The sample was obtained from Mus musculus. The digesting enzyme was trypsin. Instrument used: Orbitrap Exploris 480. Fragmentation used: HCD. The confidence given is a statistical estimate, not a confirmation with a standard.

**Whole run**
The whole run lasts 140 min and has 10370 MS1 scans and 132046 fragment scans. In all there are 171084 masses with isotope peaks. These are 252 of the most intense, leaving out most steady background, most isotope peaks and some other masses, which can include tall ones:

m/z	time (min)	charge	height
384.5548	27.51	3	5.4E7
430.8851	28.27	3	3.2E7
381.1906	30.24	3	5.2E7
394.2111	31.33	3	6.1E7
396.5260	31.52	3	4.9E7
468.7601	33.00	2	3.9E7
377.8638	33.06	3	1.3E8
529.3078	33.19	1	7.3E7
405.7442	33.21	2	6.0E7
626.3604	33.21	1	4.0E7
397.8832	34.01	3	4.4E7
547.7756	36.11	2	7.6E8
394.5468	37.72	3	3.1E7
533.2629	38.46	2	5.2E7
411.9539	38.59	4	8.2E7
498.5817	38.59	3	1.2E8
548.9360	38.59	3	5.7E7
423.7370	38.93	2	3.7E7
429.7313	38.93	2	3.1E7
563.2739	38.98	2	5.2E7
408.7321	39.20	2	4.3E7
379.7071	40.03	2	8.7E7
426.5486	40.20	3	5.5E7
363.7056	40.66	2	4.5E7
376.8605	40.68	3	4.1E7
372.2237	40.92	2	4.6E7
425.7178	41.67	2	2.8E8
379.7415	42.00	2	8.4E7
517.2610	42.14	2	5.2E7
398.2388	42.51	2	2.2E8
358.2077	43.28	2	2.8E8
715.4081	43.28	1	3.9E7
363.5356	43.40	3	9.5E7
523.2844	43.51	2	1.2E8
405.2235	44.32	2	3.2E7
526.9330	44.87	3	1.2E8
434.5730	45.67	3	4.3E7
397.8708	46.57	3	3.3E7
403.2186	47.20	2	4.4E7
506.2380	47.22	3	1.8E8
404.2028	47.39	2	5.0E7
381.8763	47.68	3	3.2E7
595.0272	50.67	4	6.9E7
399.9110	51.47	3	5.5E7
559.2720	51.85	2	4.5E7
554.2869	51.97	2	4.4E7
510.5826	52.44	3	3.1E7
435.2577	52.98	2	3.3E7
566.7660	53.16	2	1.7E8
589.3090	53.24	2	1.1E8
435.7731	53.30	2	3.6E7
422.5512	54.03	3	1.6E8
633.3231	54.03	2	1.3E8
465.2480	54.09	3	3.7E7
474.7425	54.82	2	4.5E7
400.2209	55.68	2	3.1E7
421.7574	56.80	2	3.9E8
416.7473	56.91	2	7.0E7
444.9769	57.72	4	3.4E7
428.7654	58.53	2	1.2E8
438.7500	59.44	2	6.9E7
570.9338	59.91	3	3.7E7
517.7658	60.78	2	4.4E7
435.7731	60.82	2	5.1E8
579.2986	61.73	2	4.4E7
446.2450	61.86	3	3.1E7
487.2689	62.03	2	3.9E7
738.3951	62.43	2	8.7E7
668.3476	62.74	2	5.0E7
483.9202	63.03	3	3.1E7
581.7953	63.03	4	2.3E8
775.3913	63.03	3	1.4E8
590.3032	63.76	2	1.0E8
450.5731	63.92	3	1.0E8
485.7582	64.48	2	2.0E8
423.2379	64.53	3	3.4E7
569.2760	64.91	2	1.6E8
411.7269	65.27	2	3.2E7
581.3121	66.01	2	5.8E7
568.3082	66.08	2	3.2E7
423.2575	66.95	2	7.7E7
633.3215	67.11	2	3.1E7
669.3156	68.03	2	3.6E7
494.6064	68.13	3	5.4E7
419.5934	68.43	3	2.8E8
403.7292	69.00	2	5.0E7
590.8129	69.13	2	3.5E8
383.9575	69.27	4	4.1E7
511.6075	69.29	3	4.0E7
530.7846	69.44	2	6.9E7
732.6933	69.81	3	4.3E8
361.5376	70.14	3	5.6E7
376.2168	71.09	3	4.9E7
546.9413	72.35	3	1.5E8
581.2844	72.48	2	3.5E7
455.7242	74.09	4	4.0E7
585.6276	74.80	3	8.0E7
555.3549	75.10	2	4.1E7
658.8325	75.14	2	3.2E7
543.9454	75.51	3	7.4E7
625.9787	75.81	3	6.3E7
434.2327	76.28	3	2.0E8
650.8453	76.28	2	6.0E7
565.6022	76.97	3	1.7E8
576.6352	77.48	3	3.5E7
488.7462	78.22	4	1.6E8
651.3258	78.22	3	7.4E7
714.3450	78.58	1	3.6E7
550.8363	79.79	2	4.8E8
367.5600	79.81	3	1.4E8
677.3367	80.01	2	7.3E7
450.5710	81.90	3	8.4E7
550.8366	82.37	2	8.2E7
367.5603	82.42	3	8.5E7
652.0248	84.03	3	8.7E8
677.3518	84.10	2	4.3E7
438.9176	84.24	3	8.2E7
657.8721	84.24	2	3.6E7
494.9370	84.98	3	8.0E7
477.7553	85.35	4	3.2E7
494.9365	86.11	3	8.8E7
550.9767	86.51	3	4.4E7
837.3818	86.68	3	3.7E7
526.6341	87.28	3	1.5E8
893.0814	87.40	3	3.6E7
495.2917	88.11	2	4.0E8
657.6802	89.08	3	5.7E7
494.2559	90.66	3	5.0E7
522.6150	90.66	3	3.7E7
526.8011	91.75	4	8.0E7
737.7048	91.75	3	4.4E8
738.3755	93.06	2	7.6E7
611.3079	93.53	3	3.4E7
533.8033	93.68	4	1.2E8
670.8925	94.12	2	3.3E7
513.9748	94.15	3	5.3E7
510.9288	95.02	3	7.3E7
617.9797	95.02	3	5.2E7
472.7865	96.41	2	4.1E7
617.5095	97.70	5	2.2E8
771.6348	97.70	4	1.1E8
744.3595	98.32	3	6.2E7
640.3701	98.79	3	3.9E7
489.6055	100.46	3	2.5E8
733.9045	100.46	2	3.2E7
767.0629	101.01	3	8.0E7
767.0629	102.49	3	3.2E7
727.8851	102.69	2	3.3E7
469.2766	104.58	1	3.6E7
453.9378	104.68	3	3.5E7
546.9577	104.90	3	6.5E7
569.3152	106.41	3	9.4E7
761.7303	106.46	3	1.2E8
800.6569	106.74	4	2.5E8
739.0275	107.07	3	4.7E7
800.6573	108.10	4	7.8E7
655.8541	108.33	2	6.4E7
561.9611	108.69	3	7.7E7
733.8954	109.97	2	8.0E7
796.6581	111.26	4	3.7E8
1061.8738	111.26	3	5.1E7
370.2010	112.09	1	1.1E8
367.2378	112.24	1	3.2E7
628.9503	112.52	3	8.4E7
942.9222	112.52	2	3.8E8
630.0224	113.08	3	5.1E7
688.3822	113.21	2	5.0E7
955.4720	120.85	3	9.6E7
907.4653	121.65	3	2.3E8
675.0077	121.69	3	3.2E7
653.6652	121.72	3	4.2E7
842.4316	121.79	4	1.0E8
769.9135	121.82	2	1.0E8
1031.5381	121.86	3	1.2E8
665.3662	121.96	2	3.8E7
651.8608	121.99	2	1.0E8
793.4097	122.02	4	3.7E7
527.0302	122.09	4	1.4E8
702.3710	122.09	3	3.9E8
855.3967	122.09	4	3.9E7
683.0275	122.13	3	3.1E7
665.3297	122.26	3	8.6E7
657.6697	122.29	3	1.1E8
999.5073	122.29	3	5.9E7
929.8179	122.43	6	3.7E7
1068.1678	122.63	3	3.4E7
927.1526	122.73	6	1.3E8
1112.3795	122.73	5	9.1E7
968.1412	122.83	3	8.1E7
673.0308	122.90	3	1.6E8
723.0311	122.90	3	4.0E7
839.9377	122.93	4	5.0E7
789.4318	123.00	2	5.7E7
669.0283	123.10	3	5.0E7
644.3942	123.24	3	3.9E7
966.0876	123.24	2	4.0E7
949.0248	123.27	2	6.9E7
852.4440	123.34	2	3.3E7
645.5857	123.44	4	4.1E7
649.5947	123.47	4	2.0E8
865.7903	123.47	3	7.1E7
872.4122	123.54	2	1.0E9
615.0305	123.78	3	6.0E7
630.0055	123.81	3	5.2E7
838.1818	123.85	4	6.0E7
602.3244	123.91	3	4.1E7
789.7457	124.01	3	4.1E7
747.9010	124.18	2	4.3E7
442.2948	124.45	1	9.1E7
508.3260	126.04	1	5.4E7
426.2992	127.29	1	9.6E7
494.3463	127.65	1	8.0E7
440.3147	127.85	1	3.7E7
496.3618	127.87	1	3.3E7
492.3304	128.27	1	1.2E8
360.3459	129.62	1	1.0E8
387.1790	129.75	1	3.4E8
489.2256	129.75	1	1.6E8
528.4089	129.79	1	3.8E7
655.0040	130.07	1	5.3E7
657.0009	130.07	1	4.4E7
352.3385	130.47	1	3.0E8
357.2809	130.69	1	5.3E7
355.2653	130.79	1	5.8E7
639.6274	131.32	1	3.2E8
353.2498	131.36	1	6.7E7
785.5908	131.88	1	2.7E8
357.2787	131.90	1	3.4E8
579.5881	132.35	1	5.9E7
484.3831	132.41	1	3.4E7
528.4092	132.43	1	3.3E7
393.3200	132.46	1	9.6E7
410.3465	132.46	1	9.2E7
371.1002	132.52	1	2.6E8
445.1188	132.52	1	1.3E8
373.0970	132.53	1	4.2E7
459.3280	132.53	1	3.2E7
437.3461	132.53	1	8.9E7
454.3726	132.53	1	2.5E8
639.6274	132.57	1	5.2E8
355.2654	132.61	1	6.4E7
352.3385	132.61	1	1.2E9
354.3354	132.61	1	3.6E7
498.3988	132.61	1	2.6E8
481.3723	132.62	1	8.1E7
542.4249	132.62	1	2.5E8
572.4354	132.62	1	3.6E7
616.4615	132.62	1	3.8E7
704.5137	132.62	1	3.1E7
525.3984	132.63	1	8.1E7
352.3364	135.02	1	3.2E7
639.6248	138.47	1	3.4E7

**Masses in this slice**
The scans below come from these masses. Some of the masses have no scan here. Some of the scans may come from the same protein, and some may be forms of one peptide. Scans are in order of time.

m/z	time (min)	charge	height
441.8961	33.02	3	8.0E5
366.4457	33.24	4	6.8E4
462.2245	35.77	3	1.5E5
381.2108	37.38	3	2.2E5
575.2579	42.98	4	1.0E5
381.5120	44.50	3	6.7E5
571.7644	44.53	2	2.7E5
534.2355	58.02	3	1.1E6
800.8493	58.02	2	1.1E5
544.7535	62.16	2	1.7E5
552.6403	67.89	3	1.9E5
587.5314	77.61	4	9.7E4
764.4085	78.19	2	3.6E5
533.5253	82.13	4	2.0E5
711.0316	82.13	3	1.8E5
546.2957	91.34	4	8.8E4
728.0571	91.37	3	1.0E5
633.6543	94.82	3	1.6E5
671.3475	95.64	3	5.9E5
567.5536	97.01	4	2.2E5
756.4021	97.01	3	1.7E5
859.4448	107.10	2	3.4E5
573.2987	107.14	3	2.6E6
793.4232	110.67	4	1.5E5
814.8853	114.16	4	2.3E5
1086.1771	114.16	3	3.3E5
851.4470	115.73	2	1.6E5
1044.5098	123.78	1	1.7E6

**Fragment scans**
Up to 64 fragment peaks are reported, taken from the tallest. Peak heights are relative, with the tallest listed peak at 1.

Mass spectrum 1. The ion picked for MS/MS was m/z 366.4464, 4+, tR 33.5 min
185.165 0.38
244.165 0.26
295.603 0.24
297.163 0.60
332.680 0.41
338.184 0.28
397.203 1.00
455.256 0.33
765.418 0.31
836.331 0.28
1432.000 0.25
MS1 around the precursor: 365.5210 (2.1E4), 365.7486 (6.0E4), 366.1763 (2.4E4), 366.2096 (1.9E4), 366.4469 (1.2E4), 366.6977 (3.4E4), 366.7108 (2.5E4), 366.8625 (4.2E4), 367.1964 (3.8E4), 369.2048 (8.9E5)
Peak identities:
244.165	y2
297.163	b5(2+)
332.680	b6(2+)
397.203	b7(2+)
Assignment: LREHGAEVPTEPK - fairly confident, 90%

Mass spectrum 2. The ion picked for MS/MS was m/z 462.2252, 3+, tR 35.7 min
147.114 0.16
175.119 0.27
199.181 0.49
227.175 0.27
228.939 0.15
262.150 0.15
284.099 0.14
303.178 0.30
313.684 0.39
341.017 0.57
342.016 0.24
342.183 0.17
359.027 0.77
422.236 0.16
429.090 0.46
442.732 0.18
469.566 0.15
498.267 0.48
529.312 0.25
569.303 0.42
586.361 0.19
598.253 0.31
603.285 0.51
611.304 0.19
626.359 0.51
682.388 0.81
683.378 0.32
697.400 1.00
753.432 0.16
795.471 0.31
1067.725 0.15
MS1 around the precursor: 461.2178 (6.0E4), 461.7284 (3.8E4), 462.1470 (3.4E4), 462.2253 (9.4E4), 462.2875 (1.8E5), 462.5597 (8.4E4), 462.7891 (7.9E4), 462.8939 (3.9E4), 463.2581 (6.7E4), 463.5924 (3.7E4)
Peak identities:
175.119	y1
303.178	y2
603.285	y5
611.304	y10(2+)
Assignment: YYRDLAGNEQR - fairly confident, 90%

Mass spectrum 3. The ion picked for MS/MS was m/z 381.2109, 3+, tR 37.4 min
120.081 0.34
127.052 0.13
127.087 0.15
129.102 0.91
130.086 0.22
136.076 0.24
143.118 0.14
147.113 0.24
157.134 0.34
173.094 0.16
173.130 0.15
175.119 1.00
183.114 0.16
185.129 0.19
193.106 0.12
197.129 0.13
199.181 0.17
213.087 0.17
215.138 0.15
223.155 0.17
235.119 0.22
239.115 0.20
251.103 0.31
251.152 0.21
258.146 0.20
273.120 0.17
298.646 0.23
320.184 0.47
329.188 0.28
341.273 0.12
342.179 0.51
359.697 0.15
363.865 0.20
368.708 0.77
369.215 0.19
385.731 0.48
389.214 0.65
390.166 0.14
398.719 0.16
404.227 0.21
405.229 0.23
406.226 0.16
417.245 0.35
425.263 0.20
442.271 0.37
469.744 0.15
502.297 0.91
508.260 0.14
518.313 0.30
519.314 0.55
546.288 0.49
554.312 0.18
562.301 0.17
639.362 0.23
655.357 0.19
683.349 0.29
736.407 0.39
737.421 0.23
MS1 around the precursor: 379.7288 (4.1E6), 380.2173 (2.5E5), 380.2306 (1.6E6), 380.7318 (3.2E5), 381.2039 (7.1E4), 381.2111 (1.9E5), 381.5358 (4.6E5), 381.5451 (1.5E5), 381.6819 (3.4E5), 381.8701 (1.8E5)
Peak identities:
120.081	immonium F
175.119	y1
258.146	b2
273.120	y2-NH3
320.184	y5(2+)
359.697	y6-H2O(2+)
368.708	y6(2+)
389.214	y3
502.297	y4
562.301	internal-PHLVD
639.362	y5
736.407	y6
Assignment: KEFPHLVDR as its M+1 isotope - confident, 99%

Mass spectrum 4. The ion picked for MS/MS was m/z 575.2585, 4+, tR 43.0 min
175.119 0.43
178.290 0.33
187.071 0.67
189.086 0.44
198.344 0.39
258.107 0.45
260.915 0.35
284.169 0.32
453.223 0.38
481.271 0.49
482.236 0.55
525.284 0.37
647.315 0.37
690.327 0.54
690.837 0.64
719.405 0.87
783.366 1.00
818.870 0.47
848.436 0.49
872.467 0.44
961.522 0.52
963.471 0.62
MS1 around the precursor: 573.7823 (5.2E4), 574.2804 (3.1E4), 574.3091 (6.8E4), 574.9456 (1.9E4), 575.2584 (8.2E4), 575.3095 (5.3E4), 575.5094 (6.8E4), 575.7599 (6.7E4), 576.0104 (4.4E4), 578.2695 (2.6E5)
Peak identities:
258.107	internal-AGE
284.169	y2
482.236	y8(2+)
690.327	y12(2+)
783.366	y14(2+)
818.870	y15(2+)
963.471	y8
Assignment: SDTTAGEAGESSELHQVDAEHK - tentative, 60%

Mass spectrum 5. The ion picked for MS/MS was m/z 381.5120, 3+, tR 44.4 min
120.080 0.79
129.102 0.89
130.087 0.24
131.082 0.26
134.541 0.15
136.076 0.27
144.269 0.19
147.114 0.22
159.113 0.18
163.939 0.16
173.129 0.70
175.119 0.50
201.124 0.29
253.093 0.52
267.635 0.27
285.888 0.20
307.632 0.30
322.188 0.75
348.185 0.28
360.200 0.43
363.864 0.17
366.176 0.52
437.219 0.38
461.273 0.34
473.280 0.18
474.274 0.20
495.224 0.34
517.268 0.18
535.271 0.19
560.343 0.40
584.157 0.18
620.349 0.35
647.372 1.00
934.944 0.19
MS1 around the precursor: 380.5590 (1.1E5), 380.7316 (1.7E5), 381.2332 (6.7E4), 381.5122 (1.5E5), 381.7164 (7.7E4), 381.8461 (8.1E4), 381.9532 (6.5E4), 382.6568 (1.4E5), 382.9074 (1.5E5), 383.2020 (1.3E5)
Peak identities:
120.080	immonium F
175.119	y1
253.093	b2
267.635	y4(2+)
322.188	y2
366.176	b3
437.219	y3
495.224	b4
Assignment: DHLENPDFR - confident, 99%

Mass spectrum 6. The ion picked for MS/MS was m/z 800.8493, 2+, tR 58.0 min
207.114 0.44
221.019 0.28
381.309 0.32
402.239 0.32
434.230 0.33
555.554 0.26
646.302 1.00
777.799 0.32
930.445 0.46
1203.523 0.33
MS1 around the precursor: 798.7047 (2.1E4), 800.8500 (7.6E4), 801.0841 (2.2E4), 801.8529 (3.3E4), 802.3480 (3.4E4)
Peak identities:
207.114	a2
434.230	y4
646.302	y6
930.445	y8
1203.523	y11
Assignment: YAYDSAFHPDTGEK - fairly confident, 90%

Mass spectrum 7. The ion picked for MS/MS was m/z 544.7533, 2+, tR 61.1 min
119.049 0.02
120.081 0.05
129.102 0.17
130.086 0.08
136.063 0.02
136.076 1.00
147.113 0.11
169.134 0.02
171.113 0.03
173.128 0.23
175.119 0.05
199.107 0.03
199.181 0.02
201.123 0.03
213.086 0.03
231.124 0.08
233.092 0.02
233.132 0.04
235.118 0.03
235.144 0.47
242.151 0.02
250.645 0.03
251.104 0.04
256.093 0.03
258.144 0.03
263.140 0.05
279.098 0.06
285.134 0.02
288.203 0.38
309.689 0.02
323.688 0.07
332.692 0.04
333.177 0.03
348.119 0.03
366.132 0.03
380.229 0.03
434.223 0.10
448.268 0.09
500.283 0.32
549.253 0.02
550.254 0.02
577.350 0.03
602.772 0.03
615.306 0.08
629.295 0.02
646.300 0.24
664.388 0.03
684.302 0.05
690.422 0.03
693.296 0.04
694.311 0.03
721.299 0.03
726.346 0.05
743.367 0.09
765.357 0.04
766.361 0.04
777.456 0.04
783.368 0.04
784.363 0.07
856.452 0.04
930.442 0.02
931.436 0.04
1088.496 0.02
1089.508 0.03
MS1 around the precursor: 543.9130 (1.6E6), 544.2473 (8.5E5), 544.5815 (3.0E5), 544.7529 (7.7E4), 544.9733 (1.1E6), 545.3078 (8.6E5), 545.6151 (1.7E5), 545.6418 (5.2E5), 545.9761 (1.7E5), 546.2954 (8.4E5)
Compared with scan 6, this peptide measures about 512.19 Da lighter. Recurring here: that scan's y4, y6 and y8.
Peak identities:
120.081	immonium F
129.102	y1-H2O
130.086	y1-NH3
147.113	y1
258.144	y2-H2O
333.177	y3
434.223	y4
549.253	y5
646.300	y6
765.357	y7-H2O
783.368	y7
930.442	y8
1088.496	parent
1089.508	parent+i
Assignment: SAFHPDTGEK - fairly confident, 90%

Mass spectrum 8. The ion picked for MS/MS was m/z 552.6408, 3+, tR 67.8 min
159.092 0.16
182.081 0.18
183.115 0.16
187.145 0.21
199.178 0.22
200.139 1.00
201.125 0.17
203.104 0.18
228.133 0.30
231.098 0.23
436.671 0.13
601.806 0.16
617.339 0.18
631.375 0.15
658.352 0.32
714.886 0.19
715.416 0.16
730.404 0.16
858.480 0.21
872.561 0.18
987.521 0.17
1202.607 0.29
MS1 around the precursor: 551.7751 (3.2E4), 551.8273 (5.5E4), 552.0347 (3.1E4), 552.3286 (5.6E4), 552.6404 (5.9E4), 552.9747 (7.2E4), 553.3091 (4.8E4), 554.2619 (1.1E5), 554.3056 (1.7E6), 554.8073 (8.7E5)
Peak identities:
200.139	a2
228.133	b2
601.806	y10(2+)
617.339	y5
658.352	y11(2+)
714.886	y12(2+)
858.480	y7
987.521	y8
1202.607	y10
Assignment: NILLTNEQLENARK - fairly confident, 90%

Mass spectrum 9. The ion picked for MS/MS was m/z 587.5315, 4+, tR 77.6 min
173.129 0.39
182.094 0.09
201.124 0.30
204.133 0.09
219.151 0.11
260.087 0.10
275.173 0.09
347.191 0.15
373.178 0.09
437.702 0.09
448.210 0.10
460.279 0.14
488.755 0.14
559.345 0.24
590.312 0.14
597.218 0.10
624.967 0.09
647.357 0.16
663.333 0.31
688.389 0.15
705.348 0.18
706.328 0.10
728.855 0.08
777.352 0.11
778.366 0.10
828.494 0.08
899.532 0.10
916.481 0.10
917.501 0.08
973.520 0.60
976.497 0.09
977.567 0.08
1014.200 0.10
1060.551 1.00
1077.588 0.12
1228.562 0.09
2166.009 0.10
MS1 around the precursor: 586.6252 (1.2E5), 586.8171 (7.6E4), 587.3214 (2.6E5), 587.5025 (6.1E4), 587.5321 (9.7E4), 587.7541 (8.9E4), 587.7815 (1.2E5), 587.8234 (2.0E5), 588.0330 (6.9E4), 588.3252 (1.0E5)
Peak identities:
275.173	y2
373.178	b3
437.702	y7-NH3(2+)
663.333	b11(2+)
705.348	y6
728.855	b12(2+)
Assignment: KDEHKPQGELYMWDSIDQK - fairly confident, 90%

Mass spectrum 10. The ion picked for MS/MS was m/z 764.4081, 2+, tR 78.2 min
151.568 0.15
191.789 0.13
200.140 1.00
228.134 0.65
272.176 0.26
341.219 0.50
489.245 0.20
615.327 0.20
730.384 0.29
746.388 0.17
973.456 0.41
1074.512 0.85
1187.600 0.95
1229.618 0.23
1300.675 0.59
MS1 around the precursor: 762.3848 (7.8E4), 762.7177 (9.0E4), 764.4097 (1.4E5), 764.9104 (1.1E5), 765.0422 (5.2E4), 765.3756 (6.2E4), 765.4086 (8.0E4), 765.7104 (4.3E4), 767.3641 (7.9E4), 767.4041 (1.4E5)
Compared with scan 8, the neutral mass is about 128.10 Da lighter. The peaks in common include scan 8's b2. Shifted by that mass: scan 8's y5 to 489.245 (y4 here), y7 to 730.384 (y6 here), y10 to 1074.512 (y9 here).
Peak identities:
200.140	a2
228.134	b2
341.219	b3
489.245	y4
730.384	y6
973.456	y8
1074.512	y9
1187.600	y10
1300.675	y11
Assignment: NILLTNEQLENAR - confident, 99%

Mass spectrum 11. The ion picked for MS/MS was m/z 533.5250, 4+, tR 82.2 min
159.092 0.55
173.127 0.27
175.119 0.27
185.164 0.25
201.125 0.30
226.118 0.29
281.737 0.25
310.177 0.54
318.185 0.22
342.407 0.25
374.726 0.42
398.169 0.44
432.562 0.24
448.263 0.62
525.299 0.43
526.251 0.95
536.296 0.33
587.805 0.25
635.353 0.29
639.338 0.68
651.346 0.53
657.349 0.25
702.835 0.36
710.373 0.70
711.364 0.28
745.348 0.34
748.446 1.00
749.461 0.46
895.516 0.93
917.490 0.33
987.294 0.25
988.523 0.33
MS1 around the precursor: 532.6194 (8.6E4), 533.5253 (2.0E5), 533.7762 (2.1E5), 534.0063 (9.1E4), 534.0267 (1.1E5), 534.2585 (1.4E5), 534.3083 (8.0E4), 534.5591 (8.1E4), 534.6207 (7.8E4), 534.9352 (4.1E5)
Peak identities:
173.127	internal-IS-CO
201.125	internal-IS
226.118	internal-PGA
310.177	y2
318.185	b5(2+)
374.726	b6(2+)
398.169	internal-PGAGD
448.263	b7(2+)
525.299	b9(2+)
526.251	y4
536.296	b4
639.338	y5
710.373	y6
711.364	b13(2+)
748.446	b6
895.516	b7
Assignment: RLEHVIFPGAGDEAISEYK - confident, 99%

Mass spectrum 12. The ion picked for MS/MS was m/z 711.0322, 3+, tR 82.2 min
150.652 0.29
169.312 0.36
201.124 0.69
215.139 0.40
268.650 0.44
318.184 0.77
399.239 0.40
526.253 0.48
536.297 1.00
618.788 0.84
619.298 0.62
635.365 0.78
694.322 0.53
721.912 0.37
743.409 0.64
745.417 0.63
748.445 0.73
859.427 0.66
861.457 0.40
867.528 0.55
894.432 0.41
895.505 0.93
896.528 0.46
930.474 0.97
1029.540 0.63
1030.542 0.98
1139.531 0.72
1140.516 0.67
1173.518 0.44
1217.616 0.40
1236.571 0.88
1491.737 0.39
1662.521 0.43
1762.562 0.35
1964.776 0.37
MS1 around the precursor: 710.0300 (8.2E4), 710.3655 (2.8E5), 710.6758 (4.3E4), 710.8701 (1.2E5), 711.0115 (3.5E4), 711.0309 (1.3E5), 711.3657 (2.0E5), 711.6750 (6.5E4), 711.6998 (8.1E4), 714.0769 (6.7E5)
The same neutral mass as scan 11, at another charge and at about the same time. Recurring here: that scan's b4, b5(2+), b6, b7 and y4.
Peak identities:
268.650	b4(2+)
318.184	b5(2+)
399.239	b3
526.253	y4
536.297	b4
618.788	y12(2+)
635.365	b5
748.445	b6
895.505	b7
1139.531	y11
1236.571	y12
Assignment: RLEHVIFPGAGDEAISEYK - fairly confident, 90%

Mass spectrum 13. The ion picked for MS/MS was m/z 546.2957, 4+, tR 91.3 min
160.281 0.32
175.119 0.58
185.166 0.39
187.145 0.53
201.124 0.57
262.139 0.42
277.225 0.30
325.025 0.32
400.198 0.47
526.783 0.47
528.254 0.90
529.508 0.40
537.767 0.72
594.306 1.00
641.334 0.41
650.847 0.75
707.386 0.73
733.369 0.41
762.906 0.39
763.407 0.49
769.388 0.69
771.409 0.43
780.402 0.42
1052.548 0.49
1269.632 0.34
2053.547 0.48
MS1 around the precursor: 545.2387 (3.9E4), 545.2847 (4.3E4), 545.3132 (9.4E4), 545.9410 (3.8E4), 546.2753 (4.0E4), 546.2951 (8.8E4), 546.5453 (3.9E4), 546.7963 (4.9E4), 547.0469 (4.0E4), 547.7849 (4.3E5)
Peak identities:
175.119	y1
400.198	b3
528.254	b4
537.767	y8(2+)
594.306	y9(2+)
641.334	b5
650.847	y10(2+)
707.386	y11(2+)
762.906	y12-NH3(2+)
763.407	y12-NH3(2+)+i
769.388	b6
771.409	y12(2+)
Assignment: RQDQLQLLIEEQDLERR - confident, 99%

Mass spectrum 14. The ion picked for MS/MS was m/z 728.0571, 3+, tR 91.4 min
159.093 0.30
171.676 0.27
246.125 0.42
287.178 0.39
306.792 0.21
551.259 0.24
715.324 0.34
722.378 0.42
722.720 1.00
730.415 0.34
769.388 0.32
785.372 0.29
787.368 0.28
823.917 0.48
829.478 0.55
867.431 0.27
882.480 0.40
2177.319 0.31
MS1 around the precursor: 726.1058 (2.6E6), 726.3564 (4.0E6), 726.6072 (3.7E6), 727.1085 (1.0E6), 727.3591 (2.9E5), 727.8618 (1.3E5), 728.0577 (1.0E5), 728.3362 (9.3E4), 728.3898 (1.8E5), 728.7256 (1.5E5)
Peak identities:
287.178	y4(2+)
722.378	parent-NH3(3+)
769.388	b6
882.480	b7
Assignment: RQDQLQLLIEEQDLERR - tentative, 60%

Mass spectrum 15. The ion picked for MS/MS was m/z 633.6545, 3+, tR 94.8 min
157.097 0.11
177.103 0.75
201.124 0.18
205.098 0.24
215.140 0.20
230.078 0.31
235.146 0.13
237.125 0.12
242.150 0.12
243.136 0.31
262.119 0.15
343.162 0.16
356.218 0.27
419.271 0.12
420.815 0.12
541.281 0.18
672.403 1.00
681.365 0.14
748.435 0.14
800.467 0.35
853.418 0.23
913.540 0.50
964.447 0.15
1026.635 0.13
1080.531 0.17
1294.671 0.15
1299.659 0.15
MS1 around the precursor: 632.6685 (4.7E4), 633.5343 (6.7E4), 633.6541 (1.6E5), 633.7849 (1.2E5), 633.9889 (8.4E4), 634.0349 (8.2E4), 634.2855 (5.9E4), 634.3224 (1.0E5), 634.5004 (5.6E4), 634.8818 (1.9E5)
Peak identities:
230.078	b2
343.162	b3
419.271	y4
681.365	y6
853.418	y8
964.447	y9-NH3
1080.531	y10
1294.671	y12
Assignment: NDIYVTLVQGDFDKGSK - fairly confident, 90%

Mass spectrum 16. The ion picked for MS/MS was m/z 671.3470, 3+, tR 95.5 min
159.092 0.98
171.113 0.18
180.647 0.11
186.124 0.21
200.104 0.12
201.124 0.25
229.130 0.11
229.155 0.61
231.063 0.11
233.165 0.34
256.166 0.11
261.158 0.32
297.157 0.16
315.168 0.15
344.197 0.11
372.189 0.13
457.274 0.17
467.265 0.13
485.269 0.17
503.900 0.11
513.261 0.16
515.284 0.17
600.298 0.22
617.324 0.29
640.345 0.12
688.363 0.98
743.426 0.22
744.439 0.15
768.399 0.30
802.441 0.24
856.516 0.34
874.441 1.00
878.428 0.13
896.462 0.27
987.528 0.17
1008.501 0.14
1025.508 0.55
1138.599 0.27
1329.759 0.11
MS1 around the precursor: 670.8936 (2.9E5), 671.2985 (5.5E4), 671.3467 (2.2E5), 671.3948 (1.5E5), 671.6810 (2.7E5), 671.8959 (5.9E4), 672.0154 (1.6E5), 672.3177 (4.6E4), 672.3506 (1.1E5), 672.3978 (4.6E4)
Peak identities:
159.092	immonium W
200.104	internal-AQ
233.165	a2
261.158	b2
485.269	y8-H2O(2+)
513.261	b8(2+)
600.298	y5-NH3
617.324	y5
640.345	b5
688.363	y6
768.399	b6
874.441	y7
896.462	b7
987.528	y8
1025.508	b8
1138.599	b9
Assignment: FLLHEQQELWAQDLNK - confident, 99%

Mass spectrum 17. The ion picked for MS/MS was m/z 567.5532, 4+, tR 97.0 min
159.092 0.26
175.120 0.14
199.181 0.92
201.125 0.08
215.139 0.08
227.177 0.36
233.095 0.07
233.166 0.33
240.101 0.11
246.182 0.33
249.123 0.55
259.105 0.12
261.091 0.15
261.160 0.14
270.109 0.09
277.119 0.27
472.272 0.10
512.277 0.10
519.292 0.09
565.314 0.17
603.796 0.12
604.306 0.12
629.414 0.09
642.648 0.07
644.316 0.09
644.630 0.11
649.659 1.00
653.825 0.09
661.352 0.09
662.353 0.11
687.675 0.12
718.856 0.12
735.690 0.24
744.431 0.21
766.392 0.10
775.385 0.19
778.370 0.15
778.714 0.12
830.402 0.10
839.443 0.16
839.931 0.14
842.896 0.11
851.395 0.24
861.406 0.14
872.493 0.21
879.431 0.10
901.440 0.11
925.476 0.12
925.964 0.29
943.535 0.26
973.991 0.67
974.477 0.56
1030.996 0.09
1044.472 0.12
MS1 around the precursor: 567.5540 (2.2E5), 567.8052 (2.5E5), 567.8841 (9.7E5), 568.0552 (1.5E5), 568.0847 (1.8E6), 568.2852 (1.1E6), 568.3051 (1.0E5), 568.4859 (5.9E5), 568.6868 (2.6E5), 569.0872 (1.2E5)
Compared with scan 16, this peptide measures about 255.16 Da heavier. The peaks in common include scan 16's b2. Shifted by that mass: that scan's y5 to 872.493 (y7 here), y6 to 943.535 (y8 here).
Peak identities:
159.092	immonium W
175.120	y1
233.166	a2
261.160	b2
472.272	y8(2+)
565.314	y9(2+)
629.414	y5
653.825	b10-H2O(2+)
744.431	y6
872.493	y7
879.431	b7-NH3
943.535	y8
Assignment: FLLHEQQELWAQDLNKVR - fairly confident, 90%

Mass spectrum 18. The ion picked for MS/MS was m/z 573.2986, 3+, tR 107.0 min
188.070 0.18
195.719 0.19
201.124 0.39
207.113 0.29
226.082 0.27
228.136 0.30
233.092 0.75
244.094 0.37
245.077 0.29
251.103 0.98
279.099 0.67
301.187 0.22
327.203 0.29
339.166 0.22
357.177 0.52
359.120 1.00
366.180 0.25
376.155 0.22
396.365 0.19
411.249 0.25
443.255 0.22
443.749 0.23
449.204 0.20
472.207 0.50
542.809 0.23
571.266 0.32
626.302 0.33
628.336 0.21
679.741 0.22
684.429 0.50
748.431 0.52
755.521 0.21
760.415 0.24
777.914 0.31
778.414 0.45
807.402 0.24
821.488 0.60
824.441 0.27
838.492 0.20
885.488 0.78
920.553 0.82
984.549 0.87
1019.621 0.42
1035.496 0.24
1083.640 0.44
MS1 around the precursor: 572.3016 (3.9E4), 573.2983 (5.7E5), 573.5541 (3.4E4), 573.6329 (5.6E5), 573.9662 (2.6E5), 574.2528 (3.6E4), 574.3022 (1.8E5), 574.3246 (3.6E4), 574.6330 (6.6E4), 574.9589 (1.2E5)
Peak identities:
251.103	a2
279.099	b2
327.203	internal-NLV
339.166	internal-ENL-H2O
357.177	internal-ENL
359.120	internal-DEN
366.180	internal-HDI
376.155	internal-DIM(ox)
411.249	y7-CH4SO(2+)
443.255	y7(2+)
472.207	internal-DENL
684.429	y6-CH4SO
748.431	y6
777.914	y13(2+)
778.414	y13(2+)+i
821.488	y7-CH4SO
885.488	y7
984.549	y8
1083.640	y9
Assignment: YDENLVVHDIM(ox)LLK - fairly confident, 90%

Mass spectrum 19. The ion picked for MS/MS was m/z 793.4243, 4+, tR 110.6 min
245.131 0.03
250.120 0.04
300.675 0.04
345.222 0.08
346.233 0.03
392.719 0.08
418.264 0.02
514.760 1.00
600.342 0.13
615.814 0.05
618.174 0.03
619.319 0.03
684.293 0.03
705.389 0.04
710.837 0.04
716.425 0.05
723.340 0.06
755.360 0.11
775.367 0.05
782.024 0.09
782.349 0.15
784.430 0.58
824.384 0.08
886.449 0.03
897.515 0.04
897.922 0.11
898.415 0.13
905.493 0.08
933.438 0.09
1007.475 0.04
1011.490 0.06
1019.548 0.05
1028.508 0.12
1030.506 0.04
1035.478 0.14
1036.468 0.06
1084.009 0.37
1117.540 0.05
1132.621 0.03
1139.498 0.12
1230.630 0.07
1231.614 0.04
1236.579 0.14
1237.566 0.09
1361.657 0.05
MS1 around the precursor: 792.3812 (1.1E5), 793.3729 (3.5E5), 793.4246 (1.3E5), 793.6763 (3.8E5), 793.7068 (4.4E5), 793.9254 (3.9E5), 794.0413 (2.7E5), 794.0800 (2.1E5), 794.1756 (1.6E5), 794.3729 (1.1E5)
Peak identities:
300.675	y5(2+)
392.719	y7(2+)
600.342	y5
716.425	b6
784.430	y7
897.515	y8
1132.621	b10
Assignment: VFKEVLGDMLLTKPTEASADQLPSPSQLR - tentative, 60%

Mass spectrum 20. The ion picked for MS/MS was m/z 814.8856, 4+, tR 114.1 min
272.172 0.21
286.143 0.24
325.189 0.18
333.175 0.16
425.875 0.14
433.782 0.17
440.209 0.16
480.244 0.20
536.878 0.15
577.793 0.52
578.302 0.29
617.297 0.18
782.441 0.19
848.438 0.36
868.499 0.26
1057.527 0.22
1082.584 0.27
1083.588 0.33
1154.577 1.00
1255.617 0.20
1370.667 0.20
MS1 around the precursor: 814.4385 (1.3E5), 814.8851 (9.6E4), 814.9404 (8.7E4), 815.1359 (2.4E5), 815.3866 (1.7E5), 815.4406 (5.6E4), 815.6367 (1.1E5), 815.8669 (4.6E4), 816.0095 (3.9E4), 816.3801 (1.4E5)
Peak identities:
333.175	y3
440.209	internal-PVQD
480.244	y4
577.793	y10(2+)
617.297	y5
1057.527	y9
1154.577	y10
1255.617	y11
Assignment: LSFGDDIEQAVEEEPVQDTPPTELHFGEK - fairly confident, 90%

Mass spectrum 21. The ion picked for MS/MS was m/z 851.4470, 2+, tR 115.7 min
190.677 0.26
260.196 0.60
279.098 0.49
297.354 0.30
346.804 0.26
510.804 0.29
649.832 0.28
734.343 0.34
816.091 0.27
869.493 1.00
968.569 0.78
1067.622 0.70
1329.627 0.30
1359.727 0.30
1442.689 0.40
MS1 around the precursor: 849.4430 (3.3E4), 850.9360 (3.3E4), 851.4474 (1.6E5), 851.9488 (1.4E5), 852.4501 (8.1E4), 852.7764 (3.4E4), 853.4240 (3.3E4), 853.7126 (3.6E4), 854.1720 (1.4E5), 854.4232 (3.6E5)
Compared with scan 18, this peptide measures about 15.99 Da lighter. The peaks in common include that scan's b2. Moved by the same mass: that scan's y7 to 869.493, y8 to 968.569, y9 to 1067.622.
Peak identities:
260.196	y2
279.098	b2
734.343	b6
869.493	y7
968.569	y8
1067.622	y9
1329.627	b11
1442.689	b12
Assignment: YDENLVVHDIMLLK - fairly confident, 90%

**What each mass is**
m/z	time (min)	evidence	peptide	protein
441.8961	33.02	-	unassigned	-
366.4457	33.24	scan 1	LREHGAEVPTEPK	Ehbp1l1
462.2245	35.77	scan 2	YYRDLAGNEQR	P2rx4
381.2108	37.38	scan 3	KEFPHLVDR as its M+1 isotope	Dock1
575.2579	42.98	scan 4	SDTTAGEAGESSELHQVDAEHK (uncertain)	Ehbp1l1, if the peptide is right
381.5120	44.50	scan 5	DHLENPDFR	Plcg2
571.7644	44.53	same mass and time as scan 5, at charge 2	DHLENPDFR	Plcg2
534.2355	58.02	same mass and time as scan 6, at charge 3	YAYDSAFHPDTGEK	Sfxn1
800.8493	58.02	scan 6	YAYDSAFHPDTGEK	Sfxn1
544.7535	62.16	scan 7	SAFHPDTGEK	Sfxn1 (or a close relative)
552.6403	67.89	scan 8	NILLTNEQLENARK	Sfxn1
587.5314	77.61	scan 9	KDEHKPQGELYMWDSIDQK	Plcg2
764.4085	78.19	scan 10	NILLTNEQLENAR	Sfxn1
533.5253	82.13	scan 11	RLEHVIFPGAGDEAISEYK	Dock1
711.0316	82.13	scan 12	RLEHVIFPGAGDEAISEYK	Dock1
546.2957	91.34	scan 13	RQDQLQLLIEEQDLERR	Ehbp1l1
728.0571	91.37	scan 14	RQDQLQLLIEEQDLERR (uncertain)	Ehbp1l1, if the peptide is right
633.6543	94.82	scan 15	NDIYVTLVQGDFDKGSK	Dock1
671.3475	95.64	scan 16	FLLHEQQELWAQDLNK	Plcg2
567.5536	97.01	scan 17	FLLHEQQELWAQDLNKVR	Plcg2
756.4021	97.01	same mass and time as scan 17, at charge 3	FLLHEQQELWAQDLNKVR	Plcg2
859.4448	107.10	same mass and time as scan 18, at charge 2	YDENLVVHDIM(ox)LLK	Cma1
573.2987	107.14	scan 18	YDENLVVHDIM(ox)LLK	Cma1
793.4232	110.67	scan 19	VFKEVLGDMLLTKPTEASADQLPSPSQLR (uncertain)	Plcg2, if the peptide is right
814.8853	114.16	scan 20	LSFGDDIEQAVEEEPVQDTPPTELHFGEK	Plcg2
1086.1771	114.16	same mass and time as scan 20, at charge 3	LSFGDDIEQAVEEEPVQDTPPTELHFGEK	Plcg2
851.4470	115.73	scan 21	YDENLVVHDIMLLK	Cma1
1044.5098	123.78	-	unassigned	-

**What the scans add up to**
- Scans 1 and 13: 2 peptides of EH domain-binding protein 1-like protein 1 (Ehbp1l1, Q99MS7). These scans cover residues 1356-1368 and 1614-1630 of its 1716 residues. Scans 4 and 14 may belong here too.
- Scans 3, 11, 12 and 15: 3 peptides of Dedicator of cytokinesis protein 1 (Dock1, Q8BUR4). These scans cover residues 397-405, 426-442 and 461-479 of its 1865 residues.
- Scans 5, 9, 16, 17 and 20: 5 peptides of 1-phosphatidylinositol 4,5-bisphosphate phosphodiesterase gamma-2 (Plcg2, Q8CIH5). These scans cover residues 249-266, 472-490, 503-531 and 945-953 of its 1265 residues. Scan 19 may belong here too.
- Scans 6, 7, 8 and 10: 4 peptides of Sideroflexin-1 (Sfxn1, Q99JR1). These scans cover residues 36-49 and 73-86 of its 322 residues. 1 of the peptides could also come from a close relative.